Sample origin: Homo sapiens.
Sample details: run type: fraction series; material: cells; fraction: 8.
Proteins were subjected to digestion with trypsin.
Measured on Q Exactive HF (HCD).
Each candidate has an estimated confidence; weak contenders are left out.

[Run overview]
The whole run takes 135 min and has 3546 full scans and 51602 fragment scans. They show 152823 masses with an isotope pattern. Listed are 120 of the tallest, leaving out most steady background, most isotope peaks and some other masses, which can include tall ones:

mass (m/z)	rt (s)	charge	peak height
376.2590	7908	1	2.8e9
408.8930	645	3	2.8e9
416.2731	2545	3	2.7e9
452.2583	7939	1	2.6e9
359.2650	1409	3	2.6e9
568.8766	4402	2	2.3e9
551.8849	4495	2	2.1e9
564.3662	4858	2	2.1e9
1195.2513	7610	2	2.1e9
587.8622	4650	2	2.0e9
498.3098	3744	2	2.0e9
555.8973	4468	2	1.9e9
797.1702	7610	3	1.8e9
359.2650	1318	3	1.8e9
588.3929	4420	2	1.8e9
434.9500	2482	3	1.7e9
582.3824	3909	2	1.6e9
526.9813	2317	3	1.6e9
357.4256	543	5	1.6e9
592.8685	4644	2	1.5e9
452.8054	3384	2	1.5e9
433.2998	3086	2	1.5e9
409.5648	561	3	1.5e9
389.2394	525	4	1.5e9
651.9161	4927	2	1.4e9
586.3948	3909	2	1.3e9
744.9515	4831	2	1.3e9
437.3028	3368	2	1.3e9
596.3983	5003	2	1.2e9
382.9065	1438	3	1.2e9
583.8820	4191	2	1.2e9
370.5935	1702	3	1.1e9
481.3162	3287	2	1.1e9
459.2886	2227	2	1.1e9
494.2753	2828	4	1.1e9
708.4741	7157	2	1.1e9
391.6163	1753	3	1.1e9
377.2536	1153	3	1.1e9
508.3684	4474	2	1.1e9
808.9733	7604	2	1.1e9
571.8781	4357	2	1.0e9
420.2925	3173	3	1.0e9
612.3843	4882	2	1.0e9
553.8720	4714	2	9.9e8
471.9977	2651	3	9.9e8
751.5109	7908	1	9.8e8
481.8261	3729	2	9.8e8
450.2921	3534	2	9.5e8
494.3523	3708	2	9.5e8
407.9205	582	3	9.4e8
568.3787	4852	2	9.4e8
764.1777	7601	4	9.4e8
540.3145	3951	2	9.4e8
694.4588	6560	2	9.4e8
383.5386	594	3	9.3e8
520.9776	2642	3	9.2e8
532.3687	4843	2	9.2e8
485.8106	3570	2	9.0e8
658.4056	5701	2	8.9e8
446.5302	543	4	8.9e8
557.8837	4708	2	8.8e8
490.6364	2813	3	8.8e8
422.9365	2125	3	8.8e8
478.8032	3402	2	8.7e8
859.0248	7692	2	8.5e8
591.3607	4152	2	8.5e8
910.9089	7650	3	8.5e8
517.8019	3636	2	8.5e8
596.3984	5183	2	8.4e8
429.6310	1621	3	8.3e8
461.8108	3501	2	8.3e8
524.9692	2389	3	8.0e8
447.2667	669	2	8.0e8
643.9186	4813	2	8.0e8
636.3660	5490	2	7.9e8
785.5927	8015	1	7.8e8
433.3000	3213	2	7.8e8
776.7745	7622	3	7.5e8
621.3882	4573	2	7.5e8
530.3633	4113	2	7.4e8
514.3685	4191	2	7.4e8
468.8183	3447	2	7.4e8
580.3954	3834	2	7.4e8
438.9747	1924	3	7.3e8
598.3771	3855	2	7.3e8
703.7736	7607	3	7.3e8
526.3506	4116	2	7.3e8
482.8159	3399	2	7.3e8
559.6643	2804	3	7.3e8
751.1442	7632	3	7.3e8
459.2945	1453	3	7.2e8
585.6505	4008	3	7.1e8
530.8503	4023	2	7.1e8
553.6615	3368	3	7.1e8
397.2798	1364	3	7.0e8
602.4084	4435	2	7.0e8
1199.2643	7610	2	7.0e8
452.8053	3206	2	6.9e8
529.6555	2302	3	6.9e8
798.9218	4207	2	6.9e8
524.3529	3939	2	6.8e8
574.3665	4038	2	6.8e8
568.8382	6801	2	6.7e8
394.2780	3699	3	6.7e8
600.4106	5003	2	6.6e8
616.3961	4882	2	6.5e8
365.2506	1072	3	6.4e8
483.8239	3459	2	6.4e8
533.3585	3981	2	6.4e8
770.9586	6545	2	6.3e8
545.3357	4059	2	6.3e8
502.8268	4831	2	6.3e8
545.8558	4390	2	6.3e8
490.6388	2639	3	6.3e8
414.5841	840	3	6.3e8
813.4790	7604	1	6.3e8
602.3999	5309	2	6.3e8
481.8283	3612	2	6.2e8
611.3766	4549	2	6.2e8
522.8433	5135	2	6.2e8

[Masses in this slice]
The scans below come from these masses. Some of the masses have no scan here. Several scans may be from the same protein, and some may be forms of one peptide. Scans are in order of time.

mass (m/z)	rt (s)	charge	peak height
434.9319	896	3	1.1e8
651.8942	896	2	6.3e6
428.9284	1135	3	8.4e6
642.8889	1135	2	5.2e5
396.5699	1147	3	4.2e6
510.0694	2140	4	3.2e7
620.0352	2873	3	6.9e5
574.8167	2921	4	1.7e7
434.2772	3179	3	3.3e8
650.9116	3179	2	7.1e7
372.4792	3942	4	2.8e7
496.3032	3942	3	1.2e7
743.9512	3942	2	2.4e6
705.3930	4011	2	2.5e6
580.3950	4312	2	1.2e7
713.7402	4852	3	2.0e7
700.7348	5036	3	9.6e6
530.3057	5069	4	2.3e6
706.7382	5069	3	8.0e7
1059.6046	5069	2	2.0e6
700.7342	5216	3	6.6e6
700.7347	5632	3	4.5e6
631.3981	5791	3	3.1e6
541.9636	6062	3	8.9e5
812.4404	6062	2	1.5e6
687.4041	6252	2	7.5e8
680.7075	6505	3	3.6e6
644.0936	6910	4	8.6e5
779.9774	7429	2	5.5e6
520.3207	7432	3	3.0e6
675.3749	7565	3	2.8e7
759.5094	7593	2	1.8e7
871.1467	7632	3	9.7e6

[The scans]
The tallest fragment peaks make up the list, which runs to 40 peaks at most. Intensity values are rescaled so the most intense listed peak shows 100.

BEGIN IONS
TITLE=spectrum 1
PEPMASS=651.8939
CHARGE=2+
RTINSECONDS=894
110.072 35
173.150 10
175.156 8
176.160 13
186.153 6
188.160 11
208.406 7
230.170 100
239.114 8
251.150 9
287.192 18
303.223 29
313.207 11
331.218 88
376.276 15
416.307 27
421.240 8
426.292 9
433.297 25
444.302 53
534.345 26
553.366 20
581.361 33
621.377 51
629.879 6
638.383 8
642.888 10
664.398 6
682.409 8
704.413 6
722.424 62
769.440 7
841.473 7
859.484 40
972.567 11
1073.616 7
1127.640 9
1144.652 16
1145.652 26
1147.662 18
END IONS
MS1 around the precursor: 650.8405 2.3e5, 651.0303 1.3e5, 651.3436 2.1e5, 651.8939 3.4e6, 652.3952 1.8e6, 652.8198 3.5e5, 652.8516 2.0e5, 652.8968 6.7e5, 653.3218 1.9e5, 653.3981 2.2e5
Leading candidate: [TMT6plex]-TIHTSTGK[TMT6plex], confident
Annotation: {"110.07": "imm. H", "230.17": "cleaved tag", "239.11": "int(HT)", "251.15": "int(IH)", "303.22": "a1", "331.22": "b1", "376.28": "y1", "416.31": "a2", "421.24": "y6-H2O^2", "426.29": "b2-H2O", "433.30": "y2", "444.30": "b2", "534.35": "y3", "553.37": "a3", "581.36": "b3", "621.38": "y4", "642.89": "parent-H2O^2", "664.40": "b4-H2O", "682.41": "b4", "704.41": "y5-H2O", "722.42": "y5", "769.44": "b5", "841.47": "y6-H2O", "859.48": "y6", "972.57": "y7"}

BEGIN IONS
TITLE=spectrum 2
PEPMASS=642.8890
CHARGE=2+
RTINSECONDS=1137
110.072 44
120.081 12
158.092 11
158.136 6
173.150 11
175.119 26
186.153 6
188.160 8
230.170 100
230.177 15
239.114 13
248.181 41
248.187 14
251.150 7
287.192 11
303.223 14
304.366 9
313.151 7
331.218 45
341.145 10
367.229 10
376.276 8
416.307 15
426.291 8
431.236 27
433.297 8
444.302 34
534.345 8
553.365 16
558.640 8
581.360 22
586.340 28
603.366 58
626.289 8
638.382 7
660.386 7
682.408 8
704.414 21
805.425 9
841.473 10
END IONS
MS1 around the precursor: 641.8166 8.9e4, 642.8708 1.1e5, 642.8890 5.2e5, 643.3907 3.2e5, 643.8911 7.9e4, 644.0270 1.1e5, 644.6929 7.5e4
Relative to scan 1, this peptide measures about 18.01 Da lighter. Recurring here: scan 1's b1, b2, b3, b4, y1, y2 and y3. Shifted by that mass: scan 1's y4 to 603.37, y5 to 704.41, y6 to 841.47.
Leading candidate: [TMT6plex]-TIHTS[Dehydrated]TGK[TMT6plex], fairly confident
Annotation: {"110.07": "imm. H", "230.17": "cleaved tag", "239.11": "int(HT)", "251.15": "int(IH)", "303.22": "a1", "331.22": "b1", "376.28": "y1", "416.31": "a2", "426.29": "b2-H2O", "433.30": "y2", "444.30": "b2", "534.35": "y3", "553.37": "a3", "581.36": "b3", "586.34": "y4-NH3", "603.37": "y4", "682.41": "b4", "704.41": "y5", "841.47": "y6"}

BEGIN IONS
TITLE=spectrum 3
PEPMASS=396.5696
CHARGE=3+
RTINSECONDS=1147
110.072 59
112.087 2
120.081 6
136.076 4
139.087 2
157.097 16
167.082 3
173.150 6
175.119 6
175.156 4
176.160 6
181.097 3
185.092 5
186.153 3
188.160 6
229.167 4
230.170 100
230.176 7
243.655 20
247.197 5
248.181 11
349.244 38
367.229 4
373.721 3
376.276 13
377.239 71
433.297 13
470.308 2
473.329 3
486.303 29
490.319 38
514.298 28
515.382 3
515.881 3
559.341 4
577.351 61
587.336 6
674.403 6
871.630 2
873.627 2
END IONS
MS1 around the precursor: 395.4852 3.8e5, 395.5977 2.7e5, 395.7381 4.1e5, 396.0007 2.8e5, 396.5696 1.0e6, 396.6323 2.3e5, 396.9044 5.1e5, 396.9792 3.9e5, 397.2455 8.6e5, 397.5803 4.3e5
Leading candidate: [TMT6plex]-FHPSGGK[TMT6plex], confident
Annotation: {"110.07": "imm. H", "120.08": "imm. F", "157.10": "int(PS-CO)", "167.08": "int(PS-H2O)", "185.09": "int(PS)", "230.17": "cleaved tag", "349.24": "a1", "376.28": "y1", "377.24": "b1", "433.30": "y2", "486.30": "a2", "490.32": "y3", "514.30": "b2", "559.34": "y4-H2O", "577.35": "y4", "674.40": "y5"}

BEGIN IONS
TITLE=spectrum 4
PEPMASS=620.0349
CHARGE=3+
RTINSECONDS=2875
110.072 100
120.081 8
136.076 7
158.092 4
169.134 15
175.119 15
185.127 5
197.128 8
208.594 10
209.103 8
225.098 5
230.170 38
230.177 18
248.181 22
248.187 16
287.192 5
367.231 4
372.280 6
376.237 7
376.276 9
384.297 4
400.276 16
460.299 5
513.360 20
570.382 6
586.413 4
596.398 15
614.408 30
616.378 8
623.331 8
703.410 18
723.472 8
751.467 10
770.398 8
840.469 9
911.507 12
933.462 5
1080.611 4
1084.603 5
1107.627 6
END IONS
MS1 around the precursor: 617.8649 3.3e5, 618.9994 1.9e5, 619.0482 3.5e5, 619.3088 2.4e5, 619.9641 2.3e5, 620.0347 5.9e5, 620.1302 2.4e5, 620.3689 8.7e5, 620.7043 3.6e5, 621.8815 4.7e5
Leading candidate: [TMT6plex]-GLLTHPVAHSGASILR, confident
Annotation: {"110.07": "imm. H", "158.09": "y1-NH3", "169.13": "int(PV-CO)", "175.12": "y1", "197.13": "int(PV)", "209.10": "int(AH)", "225.10": "int(HS)", "230.17": "cleaved tag", "287.19": "b1", "367.23": "b5-H2O^2", "372.28": "a2", "376.24": "b5^2", "400.28": "b2", "513.36": "b3", "586.41": "a4", "596.40": "b4-H2O", "614.41": "b4", "616.38": "y6", "703.41": "y7", "723.47": "a5", "751.47": "b5", "840.47": "y8", "911.51": "y9", "1107.63": "y11"}

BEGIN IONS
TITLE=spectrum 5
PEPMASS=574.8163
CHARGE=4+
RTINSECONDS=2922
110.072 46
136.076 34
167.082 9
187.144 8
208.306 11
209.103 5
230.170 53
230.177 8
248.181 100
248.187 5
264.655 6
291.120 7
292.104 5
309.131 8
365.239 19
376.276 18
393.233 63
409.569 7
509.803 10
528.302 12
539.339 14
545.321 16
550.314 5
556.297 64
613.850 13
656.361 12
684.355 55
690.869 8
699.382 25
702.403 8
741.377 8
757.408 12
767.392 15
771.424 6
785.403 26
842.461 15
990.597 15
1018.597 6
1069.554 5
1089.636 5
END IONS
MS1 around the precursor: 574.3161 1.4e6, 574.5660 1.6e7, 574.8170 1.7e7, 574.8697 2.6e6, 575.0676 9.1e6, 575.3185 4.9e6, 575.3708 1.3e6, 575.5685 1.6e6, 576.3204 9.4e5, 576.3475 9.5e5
Leading candidate: not identified

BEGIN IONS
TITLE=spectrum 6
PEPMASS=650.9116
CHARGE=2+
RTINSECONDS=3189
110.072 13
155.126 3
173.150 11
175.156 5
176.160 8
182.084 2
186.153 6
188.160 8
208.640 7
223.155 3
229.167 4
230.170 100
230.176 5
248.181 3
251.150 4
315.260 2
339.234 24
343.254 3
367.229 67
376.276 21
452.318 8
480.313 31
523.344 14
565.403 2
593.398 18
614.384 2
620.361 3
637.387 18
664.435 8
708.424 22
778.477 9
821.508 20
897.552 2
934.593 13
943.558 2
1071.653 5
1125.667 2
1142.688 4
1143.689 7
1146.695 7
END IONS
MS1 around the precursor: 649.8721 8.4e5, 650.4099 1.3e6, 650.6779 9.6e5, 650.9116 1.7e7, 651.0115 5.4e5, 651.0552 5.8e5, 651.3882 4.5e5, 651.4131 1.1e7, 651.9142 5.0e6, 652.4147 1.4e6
Leading candidate: [TMT6plex]-HILANFK[TMT6plex], confident
Annotation: {"110.07": "imm. H", "230.17": "cleaved tag", "339.23": "a1", "367.23": "b1", "376.28": "y1", "452.32": "a2", "480.31": "b2", "523.34": "y2", "565.40": "a3", "593.40": "b3", "620.36": "y3-NH3", "637.39": "y3", "664.44": "b4", "708.42": "y4", "778.48": "b5", "821.51": "y5", "934.59": "y6"}

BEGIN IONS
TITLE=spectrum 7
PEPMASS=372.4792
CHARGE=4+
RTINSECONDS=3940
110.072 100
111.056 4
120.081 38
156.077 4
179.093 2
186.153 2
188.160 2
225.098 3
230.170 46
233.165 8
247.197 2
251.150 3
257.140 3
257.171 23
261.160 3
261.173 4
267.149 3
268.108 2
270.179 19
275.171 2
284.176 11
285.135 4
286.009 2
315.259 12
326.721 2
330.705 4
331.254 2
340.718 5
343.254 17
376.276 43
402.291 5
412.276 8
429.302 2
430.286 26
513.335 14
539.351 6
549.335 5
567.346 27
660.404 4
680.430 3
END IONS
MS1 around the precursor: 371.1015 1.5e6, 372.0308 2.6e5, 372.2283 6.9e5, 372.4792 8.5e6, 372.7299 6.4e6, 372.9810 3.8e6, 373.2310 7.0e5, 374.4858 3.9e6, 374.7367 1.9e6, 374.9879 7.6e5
Leading candidate: [TMT6plex]-ISHLFFHK[TMT6plex], confident
Annotation: {"110.07": "imm. H", "120.08": "imm. F", "225.10": "int(SH)", "230.17": "cleaved tag", "233.17": "int(LF-CO)", "251.15": "int(HL)", "257.14": "int(FH-CO)", "257.17": "y2^2", "261.16": "int(LF)", "275.17": "b3-H2O^2", "284.18": "b3^2", "285.14": "int(FH)", "315.26": "a1", "330.71": "y3^2", "340.72": "b4^2", "343.25": "b1", "376.28": "y1", "402.29": "a2", "412.28": "b2-H2O", "430.29": "b2", "513.34": "y2", "539.35": "a3", "549.34": "b3-H2O", "567.35": "b3", "660.40": "y3", "680.43": "b4"}

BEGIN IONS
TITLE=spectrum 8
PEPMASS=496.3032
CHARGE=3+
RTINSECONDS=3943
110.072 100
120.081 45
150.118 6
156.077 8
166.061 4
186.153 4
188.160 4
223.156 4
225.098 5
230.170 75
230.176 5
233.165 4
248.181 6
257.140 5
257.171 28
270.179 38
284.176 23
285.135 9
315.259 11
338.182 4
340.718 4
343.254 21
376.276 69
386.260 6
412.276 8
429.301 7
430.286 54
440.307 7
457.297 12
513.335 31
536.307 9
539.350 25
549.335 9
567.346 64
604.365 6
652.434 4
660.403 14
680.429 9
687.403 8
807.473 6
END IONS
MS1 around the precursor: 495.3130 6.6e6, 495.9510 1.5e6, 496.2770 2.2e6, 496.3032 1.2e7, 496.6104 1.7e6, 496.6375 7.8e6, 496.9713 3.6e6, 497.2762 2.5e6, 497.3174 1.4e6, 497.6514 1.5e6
Same neutral mass as scan 7, in a different charge state and at about the same time. The peaks in common include that scan's b3, b3^2, b4, b4^2, y1, y2, y2^2 and y3.
Leading candidate: [TMT6plex]-ISHLFFHK[TMT6plex], confident
Annotation: {"110.07": "imm. H", "120.08": "imm. F", "225.10": "int(SH)", "230.17": "cleaved tag", "257.14": "int(FH-CO)", "257.17": "y2^2", "284.18": "b3^2", "285.14": "int(FH)", "315.26": "a1", "338.18": "int(SHL)", "340.72": "b4^2", "343.25": "b1", "376.28": "y1", "412.28": "b2-H2O", "430.29": "b2", "513.34": "y2", "539.35": "a3", "549.34": "b3-H2O", "567.35": "b3", "652.43": "a4", "660.40": "y3", "680.43": "b4", "807.47": "y4"}

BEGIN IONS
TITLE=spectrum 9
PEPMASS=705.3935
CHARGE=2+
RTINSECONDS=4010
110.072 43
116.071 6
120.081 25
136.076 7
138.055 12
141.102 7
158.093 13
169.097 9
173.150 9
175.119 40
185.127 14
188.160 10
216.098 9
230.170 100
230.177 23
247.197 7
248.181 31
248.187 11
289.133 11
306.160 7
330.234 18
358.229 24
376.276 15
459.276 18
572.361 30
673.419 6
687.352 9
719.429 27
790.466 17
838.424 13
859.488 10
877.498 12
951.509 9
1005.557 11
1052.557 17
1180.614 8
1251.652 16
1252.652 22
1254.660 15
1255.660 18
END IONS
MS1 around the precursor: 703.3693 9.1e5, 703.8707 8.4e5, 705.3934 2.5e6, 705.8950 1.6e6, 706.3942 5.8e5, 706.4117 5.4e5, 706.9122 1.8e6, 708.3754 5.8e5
Leading candidate: [TMT6plex]-QTLFASQVMR, confident
Annotation: {"120.08": "imm. F", "158.09": "y1-NH3", "175.12": "y1", "216.10": "int(SQ)", "230.17": "cleaved tag", "289.13": "y2-NH3", "306.16": "y2", "330.23": "a1", "358.23": "b1", "459.28": "b2", "572.36": "b3", "719.43": "b4", "790.47": "b5", "838.42": "y7", "859.49": "b6-H2O", "877.50": "b6", "951.51": "y8", "1005.56": "b7", "1052.56": "y9"}

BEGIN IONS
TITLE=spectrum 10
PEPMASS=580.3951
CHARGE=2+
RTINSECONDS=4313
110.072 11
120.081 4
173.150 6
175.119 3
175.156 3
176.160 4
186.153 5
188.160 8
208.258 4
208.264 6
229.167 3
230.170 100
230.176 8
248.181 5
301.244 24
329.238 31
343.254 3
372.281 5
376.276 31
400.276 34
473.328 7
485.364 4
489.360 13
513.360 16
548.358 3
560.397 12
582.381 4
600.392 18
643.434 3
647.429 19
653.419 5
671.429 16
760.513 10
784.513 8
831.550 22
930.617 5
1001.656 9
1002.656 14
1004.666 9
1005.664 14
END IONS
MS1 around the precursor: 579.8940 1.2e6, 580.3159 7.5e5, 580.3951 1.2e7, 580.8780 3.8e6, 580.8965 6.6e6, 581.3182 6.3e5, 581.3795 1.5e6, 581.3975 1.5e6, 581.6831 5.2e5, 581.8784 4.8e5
Leading candidate: [TMT6plex]-VALSALK[TMT6plex], confident
Annotation: {"230.17": "cleaved tag", "301.24": "a1", "329.24": "b1", "372.28": "a2", "376.28": "y1", "400.28": "b2", "485.36": "a3", "489.36": "y2", "513.36": "b3", "560.40": "y3", "582.38": "b4-H2O", "600.39": "b4", "643.43": "a5", "647.43": "y4", "653.42": "b5-H2O", "671.43": "b5", "760.51": "y5", "784.51": "b6", "831.55": "y6"}

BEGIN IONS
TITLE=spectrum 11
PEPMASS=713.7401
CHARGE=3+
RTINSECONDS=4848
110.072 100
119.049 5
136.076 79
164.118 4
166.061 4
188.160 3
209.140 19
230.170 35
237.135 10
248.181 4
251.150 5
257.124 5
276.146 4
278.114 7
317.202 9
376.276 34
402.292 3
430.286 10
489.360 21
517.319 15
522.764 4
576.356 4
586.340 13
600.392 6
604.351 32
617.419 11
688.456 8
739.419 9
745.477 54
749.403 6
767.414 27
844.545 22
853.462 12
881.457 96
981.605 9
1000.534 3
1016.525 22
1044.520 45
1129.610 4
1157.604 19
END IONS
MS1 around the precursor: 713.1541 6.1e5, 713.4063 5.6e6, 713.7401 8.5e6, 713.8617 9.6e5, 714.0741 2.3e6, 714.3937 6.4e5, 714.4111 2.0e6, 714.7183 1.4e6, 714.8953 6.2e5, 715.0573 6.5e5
Leading candidate: no peptide assigned

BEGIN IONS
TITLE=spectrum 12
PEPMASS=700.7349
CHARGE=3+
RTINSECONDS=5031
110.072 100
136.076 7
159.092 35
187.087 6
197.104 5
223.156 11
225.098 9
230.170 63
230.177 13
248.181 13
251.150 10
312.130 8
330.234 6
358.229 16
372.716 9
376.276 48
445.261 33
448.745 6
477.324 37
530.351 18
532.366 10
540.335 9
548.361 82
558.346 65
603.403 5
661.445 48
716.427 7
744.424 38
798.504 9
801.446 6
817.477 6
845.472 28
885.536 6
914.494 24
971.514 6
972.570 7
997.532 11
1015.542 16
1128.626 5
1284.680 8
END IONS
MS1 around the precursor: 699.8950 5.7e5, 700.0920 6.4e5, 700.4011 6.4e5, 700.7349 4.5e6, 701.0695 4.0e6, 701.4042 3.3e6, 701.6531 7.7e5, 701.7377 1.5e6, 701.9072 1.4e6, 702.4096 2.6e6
Leading candidate: [TMT6plex]-QSIWTS[Dehydrated]TISSHLATK[TMT6plex], leaning / [TMT6plex]-QSIWTST[Dehydrated]ISSHLATK[TMT6plex], doubtful
Annotation (first sequence): {"110.07": "imm. H", "159.09": "imm. W", "197.10": "int(SH-CO)", "223.16": "int(HL-CO)", "225.10": "int(SH)", "230.17": "cleaved tag", "251.15": "int(HL)", "312.13": "int(SSH)", "330.23": "a1", "358.23": "b1", "376.28": "y1", "445.26": "b2", "477.32": "y2", "530.35": "a3", "540.34": "b3-H2O", "548.36": "y3", "558.35": "b3", "661.45": "y4", "716.43": "a4", "744.42": "b4", "798.50": "y5", "817.48": "a5", "845.47": "b5", "885.54": "y6", "914.49": "b6", "972.57": "y7", "997.53": "b7-H2O", "1015.54": "b7", "1128.63": "b8", "1284.68": "b10-H2O"}

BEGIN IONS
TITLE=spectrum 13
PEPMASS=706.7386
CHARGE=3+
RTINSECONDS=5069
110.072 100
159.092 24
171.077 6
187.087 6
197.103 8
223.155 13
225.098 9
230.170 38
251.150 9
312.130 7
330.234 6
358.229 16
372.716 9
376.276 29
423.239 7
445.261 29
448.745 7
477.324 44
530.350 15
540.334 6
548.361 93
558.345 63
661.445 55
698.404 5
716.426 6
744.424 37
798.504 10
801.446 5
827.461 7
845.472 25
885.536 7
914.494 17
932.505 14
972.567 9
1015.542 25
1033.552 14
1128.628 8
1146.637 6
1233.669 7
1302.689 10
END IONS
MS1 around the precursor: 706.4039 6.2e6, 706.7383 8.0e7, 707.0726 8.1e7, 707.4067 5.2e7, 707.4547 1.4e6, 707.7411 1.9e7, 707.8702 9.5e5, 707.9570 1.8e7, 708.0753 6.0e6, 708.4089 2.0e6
Leading candidate: [TMT6plex]-QSIWTSTISSHLATK[TMT6plex], confident
Annotation: {"110.07": "imm. H", "159.09": "imm. W", "197.10": "int(SH-CO)", "223.16": "int(HL-CO)", "225.10": "int(SH)", "230.17": "cleaved tag", "251.15": "int(HL)", "312.13": "int(SSH)", "330.23": "a1", "358.23": "b1", "376.28": "y1", "445.26": "b2", "477.32": "y2", "530.35": "a3", "540.33": "b3-H2O", "548.36": "y3", "558.35": "b3", "661.45": "y4", "716.43": "a4", "744.42": "b4", "798.50": "y5", "827.46": "b5-H2O", "845.47": "b5", "885.54": "y6", "914.49": "b6-H2O", "932.51": "b6", "972.57": "y7", "1015.54": "b7-H2O", "1033.55": "b7", "1128.63": "b8-H2O", "1146.64": "b8", "1233.67": "b9", "1302.69": "b10-H2O"}

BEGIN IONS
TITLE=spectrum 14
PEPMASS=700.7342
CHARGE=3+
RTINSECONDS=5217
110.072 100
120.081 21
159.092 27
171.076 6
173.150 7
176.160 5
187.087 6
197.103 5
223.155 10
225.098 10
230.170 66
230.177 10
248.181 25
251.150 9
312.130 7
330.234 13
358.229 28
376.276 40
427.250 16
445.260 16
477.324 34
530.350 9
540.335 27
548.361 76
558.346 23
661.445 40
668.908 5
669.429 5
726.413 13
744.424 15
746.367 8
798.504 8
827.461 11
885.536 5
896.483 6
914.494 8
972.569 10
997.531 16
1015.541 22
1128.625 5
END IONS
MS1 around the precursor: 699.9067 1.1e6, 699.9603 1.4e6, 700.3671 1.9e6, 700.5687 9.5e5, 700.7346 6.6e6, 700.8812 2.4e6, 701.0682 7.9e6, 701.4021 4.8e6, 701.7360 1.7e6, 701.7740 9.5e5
Leading candidate: no peptide assigned

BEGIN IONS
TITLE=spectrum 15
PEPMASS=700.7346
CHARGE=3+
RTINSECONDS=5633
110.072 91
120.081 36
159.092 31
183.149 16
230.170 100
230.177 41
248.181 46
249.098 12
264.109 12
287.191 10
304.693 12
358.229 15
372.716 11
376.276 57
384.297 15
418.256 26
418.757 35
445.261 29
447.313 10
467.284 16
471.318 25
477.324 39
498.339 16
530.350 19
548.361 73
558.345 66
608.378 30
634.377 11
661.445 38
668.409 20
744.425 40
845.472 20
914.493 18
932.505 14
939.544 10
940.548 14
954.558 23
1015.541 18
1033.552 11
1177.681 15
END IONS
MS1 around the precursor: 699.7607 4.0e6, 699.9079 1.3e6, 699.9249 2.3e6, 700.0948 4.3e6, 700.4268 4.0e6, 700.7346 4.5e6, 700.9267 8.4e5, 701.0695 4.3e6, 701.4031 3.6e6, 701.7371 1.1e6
Leading candidate: no reliable match

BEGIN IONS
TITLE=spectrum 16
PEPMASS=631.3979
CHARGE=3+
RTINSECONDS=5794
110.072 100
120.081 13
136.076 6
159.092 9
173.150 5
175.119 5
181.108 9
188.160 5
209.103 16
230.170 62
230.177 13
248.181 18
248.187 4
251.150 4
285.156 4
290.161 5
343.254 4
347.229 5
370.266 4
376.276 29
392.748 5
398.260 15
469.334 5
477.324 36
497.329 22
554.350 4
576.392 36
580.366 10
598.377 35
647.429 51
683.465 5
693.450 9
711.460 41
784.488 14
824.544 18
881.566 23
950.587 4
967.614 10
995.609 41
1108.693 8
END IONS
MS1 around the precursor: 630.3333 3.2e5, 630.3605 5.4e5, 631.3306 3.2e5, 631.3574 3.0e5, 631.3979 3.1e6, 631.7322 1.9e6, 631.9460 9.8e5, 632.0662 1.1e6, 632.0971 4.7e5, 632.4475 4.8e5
Leading candidate: [TMT6plex]-PAVTLLGNIHAVTK[TMT6plex], confident
Annotation: {"110.07": "imm. H", "181.11": "int(HA-CO)", "209.10": "int(HA)", "230.17": "cleaved tag", "251.15": "int(IH)", "285.16": "int(LGN)", "370.27": "a2", "376.28": "y1", "392.75": "y5^2", "398.26": "b2", "469.33": "a3", "477.32": "y2", "497.33": "b3", "576.39": "y3", "580.37": "b4-H2O", "598.38": "b4", "647.43": "y4", "683.47": "a5", "693.45": "b5-H2O", "711.46": "b5", "784.49": "y5", "824.54": "b6", "881.57": "b7", "967.61": "a8", "995.61": "b8", "1108.69": "b9"}

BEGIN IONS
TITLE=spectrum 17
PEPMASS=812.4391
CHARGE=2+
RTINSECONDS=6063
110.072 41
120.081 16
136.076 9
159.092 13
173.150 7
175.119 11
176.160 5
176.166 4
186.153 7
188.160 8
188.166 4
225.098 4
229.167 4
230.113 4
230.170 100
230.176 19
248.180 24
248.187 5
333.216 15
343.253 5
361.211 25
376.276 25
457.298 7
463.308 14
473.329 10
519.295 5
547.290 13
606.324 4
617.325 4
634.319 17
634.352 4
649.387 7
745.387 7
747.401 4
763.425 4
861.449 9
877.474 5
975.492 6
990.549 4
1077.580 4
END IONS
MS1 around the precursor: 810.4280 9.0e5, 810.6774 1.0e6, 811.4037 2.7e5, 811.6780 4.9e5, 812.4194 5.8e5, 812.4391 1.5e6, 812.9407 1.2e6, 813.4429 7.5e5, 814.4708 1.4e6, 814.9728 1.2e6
Leading candidate: [TMT6plex]-MWSLNNWSK[TMT6plex], confident
Annotation: {"159.09": "imm. W", "230.17": "cleaved tag", "333.22": "a1", "361.21": "b1", "376.28": "y1", "463.31": "y2", "519.30": "a2", "547.29": "b2", "606.32": "a3", "634.32": "b3", "649.39": "y3", "747.40": "b4", "763.43": "y4", "861.45": "b5", "877.47": "y5", "975.49": "b6", "990.55": "y6", "1077.58": "y7"}

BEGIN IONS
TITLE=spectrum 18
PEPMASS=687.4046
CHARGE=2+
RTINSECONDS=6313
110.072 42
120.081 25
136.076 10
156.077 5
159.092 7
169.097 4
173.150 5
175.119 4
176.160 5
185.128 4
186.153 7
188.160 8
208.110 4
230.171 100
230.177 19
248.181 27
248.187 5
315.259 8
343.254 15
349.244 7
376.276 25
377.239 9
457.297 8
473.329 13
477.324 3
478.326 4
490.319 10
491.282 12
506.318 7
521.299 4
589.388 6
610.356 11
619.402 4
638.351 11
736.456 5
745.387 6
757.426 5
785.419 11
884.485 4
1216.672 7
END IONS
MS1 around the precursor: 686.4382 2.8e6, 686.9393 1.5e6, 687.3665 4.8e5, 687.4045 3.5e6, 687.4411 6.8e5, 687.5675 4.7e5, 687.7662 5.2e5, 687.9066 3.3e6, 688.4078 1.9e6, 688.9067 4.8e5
Leading candidate: [TMT6plex]-FNFFVNK[TMT6plex], confident
Annotation: {"120.08": "imm. F", "230.17": "cleaved tag", "349.24": "a1", "376.28": "y1", "377.24": "b1", "490.32": "y2", "491.28": "b2", "589.39": "y3", "610.36": "a3", "638.35": "b3", "736.46": "y4", "757.43": "a4", "785.42": "b4", "884.49": "b5"}

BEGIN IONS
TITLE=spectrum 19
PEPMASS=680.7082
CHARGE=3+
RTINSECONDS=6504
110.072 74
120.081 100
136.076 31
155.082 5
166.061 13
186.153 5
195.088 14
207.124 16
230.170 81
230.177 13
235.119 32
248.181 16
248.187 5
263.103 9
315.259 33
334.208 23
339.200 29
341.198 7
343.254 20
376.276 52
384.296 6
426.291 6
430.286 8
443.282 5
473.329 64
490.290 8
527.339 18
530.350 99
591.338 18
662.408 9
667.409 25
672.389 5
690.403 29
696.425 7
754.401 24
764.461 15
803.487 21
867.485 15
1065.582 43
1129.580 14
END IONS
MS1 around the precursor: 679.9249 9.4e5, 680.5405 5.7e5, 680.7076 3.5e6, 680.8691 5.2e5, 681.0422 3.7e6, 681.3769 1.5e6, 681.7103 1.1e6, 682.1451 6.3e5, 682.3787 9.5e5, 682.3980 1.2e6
Leading candidate: [TMT6plex]-IM[Oxidation]TYLFDFPHGPK[TMT6plex], confident
Annotation: {"110.07": "imm. H", "120.08": "imm. F", "136.08": "imm. Y", "155.08": "int(GP)", "195.09": "int(HG)", "207.12": "int(PH-CO)", "230.17": "cleaved tag", "235.12": "int(PH)", "263.10": "int(FD)", "315.26": "a1", "334.21": "y4^2", "343.25": "b1", "376.28": "y1", "426.29": "b2-CH4SO", "473.33": "y2", "490.29": "b2", "527.34": "b3-CH4SO", "530.35": "y3", "591.34": "b3", "667.41": "y4", "690.40": "b4-CH4SO", "754.40": "b4", "764.46": "y5", "803.49": "b5-CH4SO", "867.49": "b5", "1065.58": "b7-CH4SO", "1129.58": "b7"}

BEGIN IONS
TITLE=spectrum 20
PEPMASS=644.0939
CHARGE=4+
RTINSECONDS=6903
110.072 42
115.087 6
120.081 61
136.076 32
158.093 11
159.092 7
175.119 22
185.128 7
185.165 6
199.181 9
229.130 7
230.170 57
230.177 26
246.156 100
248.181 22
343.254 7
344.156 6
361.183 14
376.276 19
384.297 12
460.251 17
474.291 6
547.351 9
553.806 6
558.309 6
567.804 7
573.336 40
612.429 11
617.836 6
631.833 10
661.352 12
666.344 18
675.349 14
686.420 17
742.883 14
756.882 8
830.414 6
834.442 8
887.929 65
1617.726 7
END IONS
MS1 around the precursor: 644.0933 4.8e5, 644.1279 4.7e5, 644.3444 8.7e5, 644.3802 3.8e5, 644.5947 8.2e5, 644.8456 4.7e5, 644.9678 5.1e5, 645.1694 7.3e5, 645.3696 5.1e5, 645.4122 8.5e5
Leading candidate: [TMT6plex]-PGSSHRPWQSYFDLILVDAR, confident
Annotation: {"110.07": "imm. H", "120.08": "imm. F", "136.08": "imm. Y", "158.09": "y1-NH3", "159.09": "imm. W", "175.12": "y1", "229.13": "y2-NH3", "230.17": "cleaved tag", "246.16": "y2", "344.16": "y3-NH3", "361.18": "y3", "460.25": "y4", "558.31": "b4", "567.80": "b8^2", "573.34": "y5", "631.83": "b9^2", "666.34": "b10-H2O^2", "675.35": "b10^2", "686.42": "y6", "756.88": "b11^2", "830.41": "b12^2", "834.44": "b6-NH3", "887.93": "b13^2"}

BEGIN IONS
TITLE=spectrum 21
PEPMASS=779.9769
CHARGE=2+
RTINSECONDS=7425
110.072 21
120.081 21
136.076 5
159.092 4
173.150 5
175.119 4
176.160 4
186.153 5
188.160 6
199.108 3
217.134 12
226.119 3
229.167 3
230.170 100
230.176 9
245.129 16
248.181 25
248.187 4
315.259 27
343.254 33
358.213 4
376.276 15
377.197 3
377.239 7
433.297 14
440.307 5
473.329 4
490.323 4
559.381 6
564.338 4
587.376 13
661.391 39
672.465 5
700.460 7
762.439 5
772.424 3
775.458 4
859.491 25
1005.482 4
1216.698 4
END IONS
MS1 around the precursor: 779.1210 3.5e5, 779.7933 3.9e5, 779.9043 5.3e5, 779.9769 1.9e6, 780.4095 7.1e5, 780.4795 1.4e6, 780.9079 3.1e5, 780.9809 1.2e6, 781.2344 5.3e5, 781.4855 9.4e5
Leading candidate: [TMT6plex]-LPFLPTPMGK[TMT6plex], confident
Annotation: {"120.08": "imm. F", "199.11": "int(PT)", "217.13": "int(PF-CO)", "230.17": "cleaved tag", "245.13": "int(PF)", "315.26": "a1", "343.25": "b1", "358.21": "int(PFL)", "376.28": "y1", "433.30": "y2", "440.31": "b2", "559.38": "a3", "564.34": "y3", "587.38": "b3", "661.39": "y4", "672.47": "a4", "700.46": "b4", "762.44": "y5", "859.49": "y6", "1216.70": "y9"}

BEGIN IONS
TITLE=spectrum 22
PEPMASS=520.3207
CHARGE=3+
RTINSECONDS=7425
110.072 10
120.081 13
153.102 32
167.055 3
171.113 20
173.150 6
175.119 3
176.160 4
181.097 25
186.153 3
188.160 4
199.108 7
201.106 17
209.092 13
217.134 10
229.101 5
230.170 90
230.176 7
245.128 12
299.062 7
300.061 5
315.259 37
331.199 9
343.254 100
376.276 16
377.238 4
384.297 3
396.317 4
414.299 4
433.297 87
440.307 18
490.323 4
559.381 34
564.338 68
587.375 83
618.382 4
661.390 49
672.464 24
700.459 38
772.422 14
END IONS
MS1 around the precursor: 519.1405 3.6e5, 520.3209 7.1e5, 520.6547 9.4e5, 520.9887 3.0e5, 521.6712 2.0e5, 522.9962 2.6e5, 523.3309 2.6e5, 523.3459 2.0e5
The same neutral mass as scan 21, in a different charge state and at about the same time. Recurring here: scan 21's b1, b2, b3, b4, y1, y2, y3 and y4.
Leading candidate: [TMT6plex]-LPFLPTPMGK[TMT6plex], confident
Annotation: {"120.08": "imm. F", "171.11": "int(PT-CO)", "181.10": "int(PT-H2O)", "199.11": "int(PT)", "201.11": "int(PM-CO)", "217.13": "int(PF-CO)", "229.10": "int(PM)", "230.17": "cleaved tag", "245.13": "int(PF)", "315.26": "a1", "331.20": "y4^2", "343.25": "b1", "376.28": "y1", "433.30": "y2", "440.31": "b2", "559.38": "a3", "564.34": "y3", "587.38": "b3", "661.39": "y4", "672.46": "a4", "700.46": "b4"}

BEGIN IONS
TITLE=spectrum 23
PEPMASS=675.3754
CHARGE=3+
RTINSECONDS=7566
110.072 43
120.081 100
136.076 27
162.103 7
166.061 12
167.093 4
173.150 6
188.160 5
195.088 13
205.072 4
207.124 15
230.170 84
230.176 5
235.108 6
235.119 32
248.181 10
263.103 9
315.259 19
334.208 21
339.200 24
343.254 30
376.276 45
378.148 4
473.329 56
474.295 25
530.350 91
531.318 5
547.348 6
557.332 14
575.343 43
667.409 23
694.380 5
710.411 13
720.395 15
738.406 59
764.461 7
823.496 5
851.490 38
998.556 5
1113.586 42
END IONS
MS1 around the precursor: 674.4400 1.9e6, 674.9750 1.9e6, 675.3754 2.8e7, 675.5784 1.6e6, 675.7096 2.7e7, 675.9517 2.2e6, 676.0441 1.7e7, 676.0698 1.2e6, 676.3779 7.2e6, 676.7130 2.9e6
Relative to scan 19, the neutral mass is about 16.00 Da lighter. Shared peaks include scan 19's b1, y1, y2, y3, y4, y4^2 and y5. Shifted by that mass: that scan's b2 to 474.30, b3 to 575.34, b4 to 738.41, b5 to 851.49, b7 to 1113.59.
Leading candidate: [TMT6plex]-IMTYLFDFPHGPK[TMT6plex], confident
Annotation: {"110.07": "imm. H", "120.08": "imm. F", "136.08": "imm. Y", "167.09": "int(HG-CO)", "195.09": "int(HG)", "207.12": "int(PH-CO)", "230.17": "cleaved tag", "235.11": "int(FD-CO)", "235.12": "int(PH)", "263.10": "int(FD)", "315.26": "a1", "334.21": "y4^2", "343.25": "b1", "376.28": "y1", "473.33": "y2", "474.30": "b2", "530.35": "y3", "547.35": "a3", "557.33": "b3-H2O", "575.34": "b3", "667.41": "y4", "710.41": "a4", "720.40": "b4-H2O", "738.41": "b4", "764.46": "y5", "823.50": "a5", "851.49": "b5", "998.56": "b6", "1113.59": "b7"}

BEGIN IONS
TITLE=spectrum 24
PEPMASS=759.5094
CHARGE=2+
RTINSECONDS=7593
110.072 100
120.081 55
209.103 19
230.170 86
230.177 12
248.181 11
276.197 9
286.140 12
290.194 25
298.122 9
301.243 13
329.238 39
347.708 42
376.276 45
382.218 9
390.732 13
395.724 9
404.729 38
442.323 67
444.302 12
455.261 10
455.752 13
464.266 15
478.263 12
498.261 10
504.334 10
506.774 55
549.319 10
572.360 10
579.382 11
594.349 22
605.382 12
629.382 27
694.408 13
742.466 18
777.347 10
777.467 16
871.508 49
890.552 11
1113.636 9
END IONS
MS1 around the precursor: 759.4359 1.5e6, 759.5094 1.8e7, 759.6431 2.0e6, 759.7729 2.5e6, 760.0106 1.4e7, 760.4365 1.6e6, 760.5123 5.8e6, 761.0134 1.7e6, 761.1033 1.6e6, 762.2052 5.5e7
Leading candidate: none found

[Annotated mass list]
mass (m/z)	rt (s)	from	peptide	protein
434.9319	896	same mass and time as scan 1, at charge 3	[TMT6plex]-TIHTSTGK[TMT6plex]	LBR
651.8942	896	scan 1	[TMT6plex]-TIHTSTGK[TMT6plex]	LBR
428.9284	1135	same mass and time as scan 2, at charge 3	[TMT6plex]-TIHTS[Dehydrated]TGK[TMT6plex]	LBR
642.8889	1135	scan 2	[TMT6plex]-TIHTS[Dehydrated]TGK[TMT6plex]	LBR
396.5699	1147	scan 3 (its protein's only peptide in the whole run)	[TMT6plex]-FHPSGGK[TMT6plex]	TMEM187 (rests on one peptide)
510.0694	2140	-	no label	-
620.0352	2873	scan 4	[TMT6plex]-GLLTHPVAHSGASILR	FPGS
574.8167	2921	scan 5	no label	-
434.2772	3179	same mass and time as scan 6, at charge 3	[TMT6plex]-HILANFK[TMT6plex]	TPT1 (or a close relative)
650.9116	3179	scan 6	[TMT6plex]-HILANFK[TMT6plex]	TPT1 (or a close relative)
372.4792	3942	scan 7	[TMT6plex]-ISHLFFHK[TMT6plex]	USP7
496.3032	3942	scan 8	[TMT6plex]-ISHLFFHK[TMT6plex]	USP7
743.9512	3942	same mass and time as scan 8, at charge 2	[TMT6plex]-ISHLFFHK[TMT6plex]	USP7
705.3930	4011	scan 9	[TMT6plex]-QTLFASQVMR	NT5C2
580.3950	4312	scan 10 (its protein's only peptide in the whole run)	[TMT6plex]-VALSALK[TMT6plex]	RHOF (rests on one peptide)
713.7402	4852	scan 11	no label	-
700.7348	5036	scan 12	[TMT6plex]-QSIWTS[Dehydrated]TISSHLATK[TMT6plex] (site uncertain)	QDPR
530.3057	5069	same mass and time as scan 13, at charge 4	[TMT6plex]-QSIWTSTISSHLATK[TMT6plex]	QDPR
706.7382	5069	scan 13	[TMT6plex]-QSIWTSTISSHLATK[TMT6plex]	QDPR
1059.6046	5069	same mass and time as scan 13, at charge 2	[TMT6plex]-QSIWTSTISSHLATK[TMT6plex]	QDPR
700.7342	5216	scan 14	no label	-
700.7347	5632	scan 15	no label	-
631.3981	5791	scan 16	[TMT6plex]-PAVTLLGNIHAVTK[TMT6plex]	HACL1
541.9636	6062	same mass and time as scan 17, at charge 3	[TMT6plex]-MWSLNNWSK[TMT6plex]	UTP25
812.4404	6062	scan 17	[TMT6plex]-MWSLNNWSK[TMT6plex]	UTP25
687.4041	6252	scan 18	[TMT6plex]-FNFFVNK[TMT6plex]	UTP25
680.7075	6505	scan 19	[TMT6plex]-IM[Oxidation]TYLFDFPHGPK[TMT6plex]	NT5C2
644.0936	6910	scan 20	[TMT6plex]-PGSSHRPWQSYFDLILVDAR	NT5C2
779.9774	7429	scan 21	[TMT6plex]-LPFLPTPMGK[TMT6plex]	HACL1
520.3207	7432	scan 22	[TMT6plex]-LPFLPTPMGK[TMT6plex]	HACL1
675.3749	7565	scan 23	[TMT6plex]-IMTYLFDFPHGPK[TMT6plex]	NT5C2
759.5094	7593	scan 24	no label	-
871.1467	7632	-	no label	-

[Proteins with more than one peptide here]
- Scans 9, 19, 20 and 23: 3 peptides of Cytosolic purine 5'-nucleotidase (NT5C2, P49902). These scans cover residues 259-291 and 447-456 of its 561 residues.
- Scans 16, 21 and 22: 2 peptides of 2-hydroxyacyl-CoA lyase 1 (HACL1, Q9UJ83). These scans cover residues 242-251 and 317-330 of its 578 residues.
- Scans 17 and 18: 2 peptides of U3 small nucleolar RNA-associated protein 25 homolog (UTP25, Q68CQ4). These scans cover residues 518-526 and 595-601 of its 756 residues.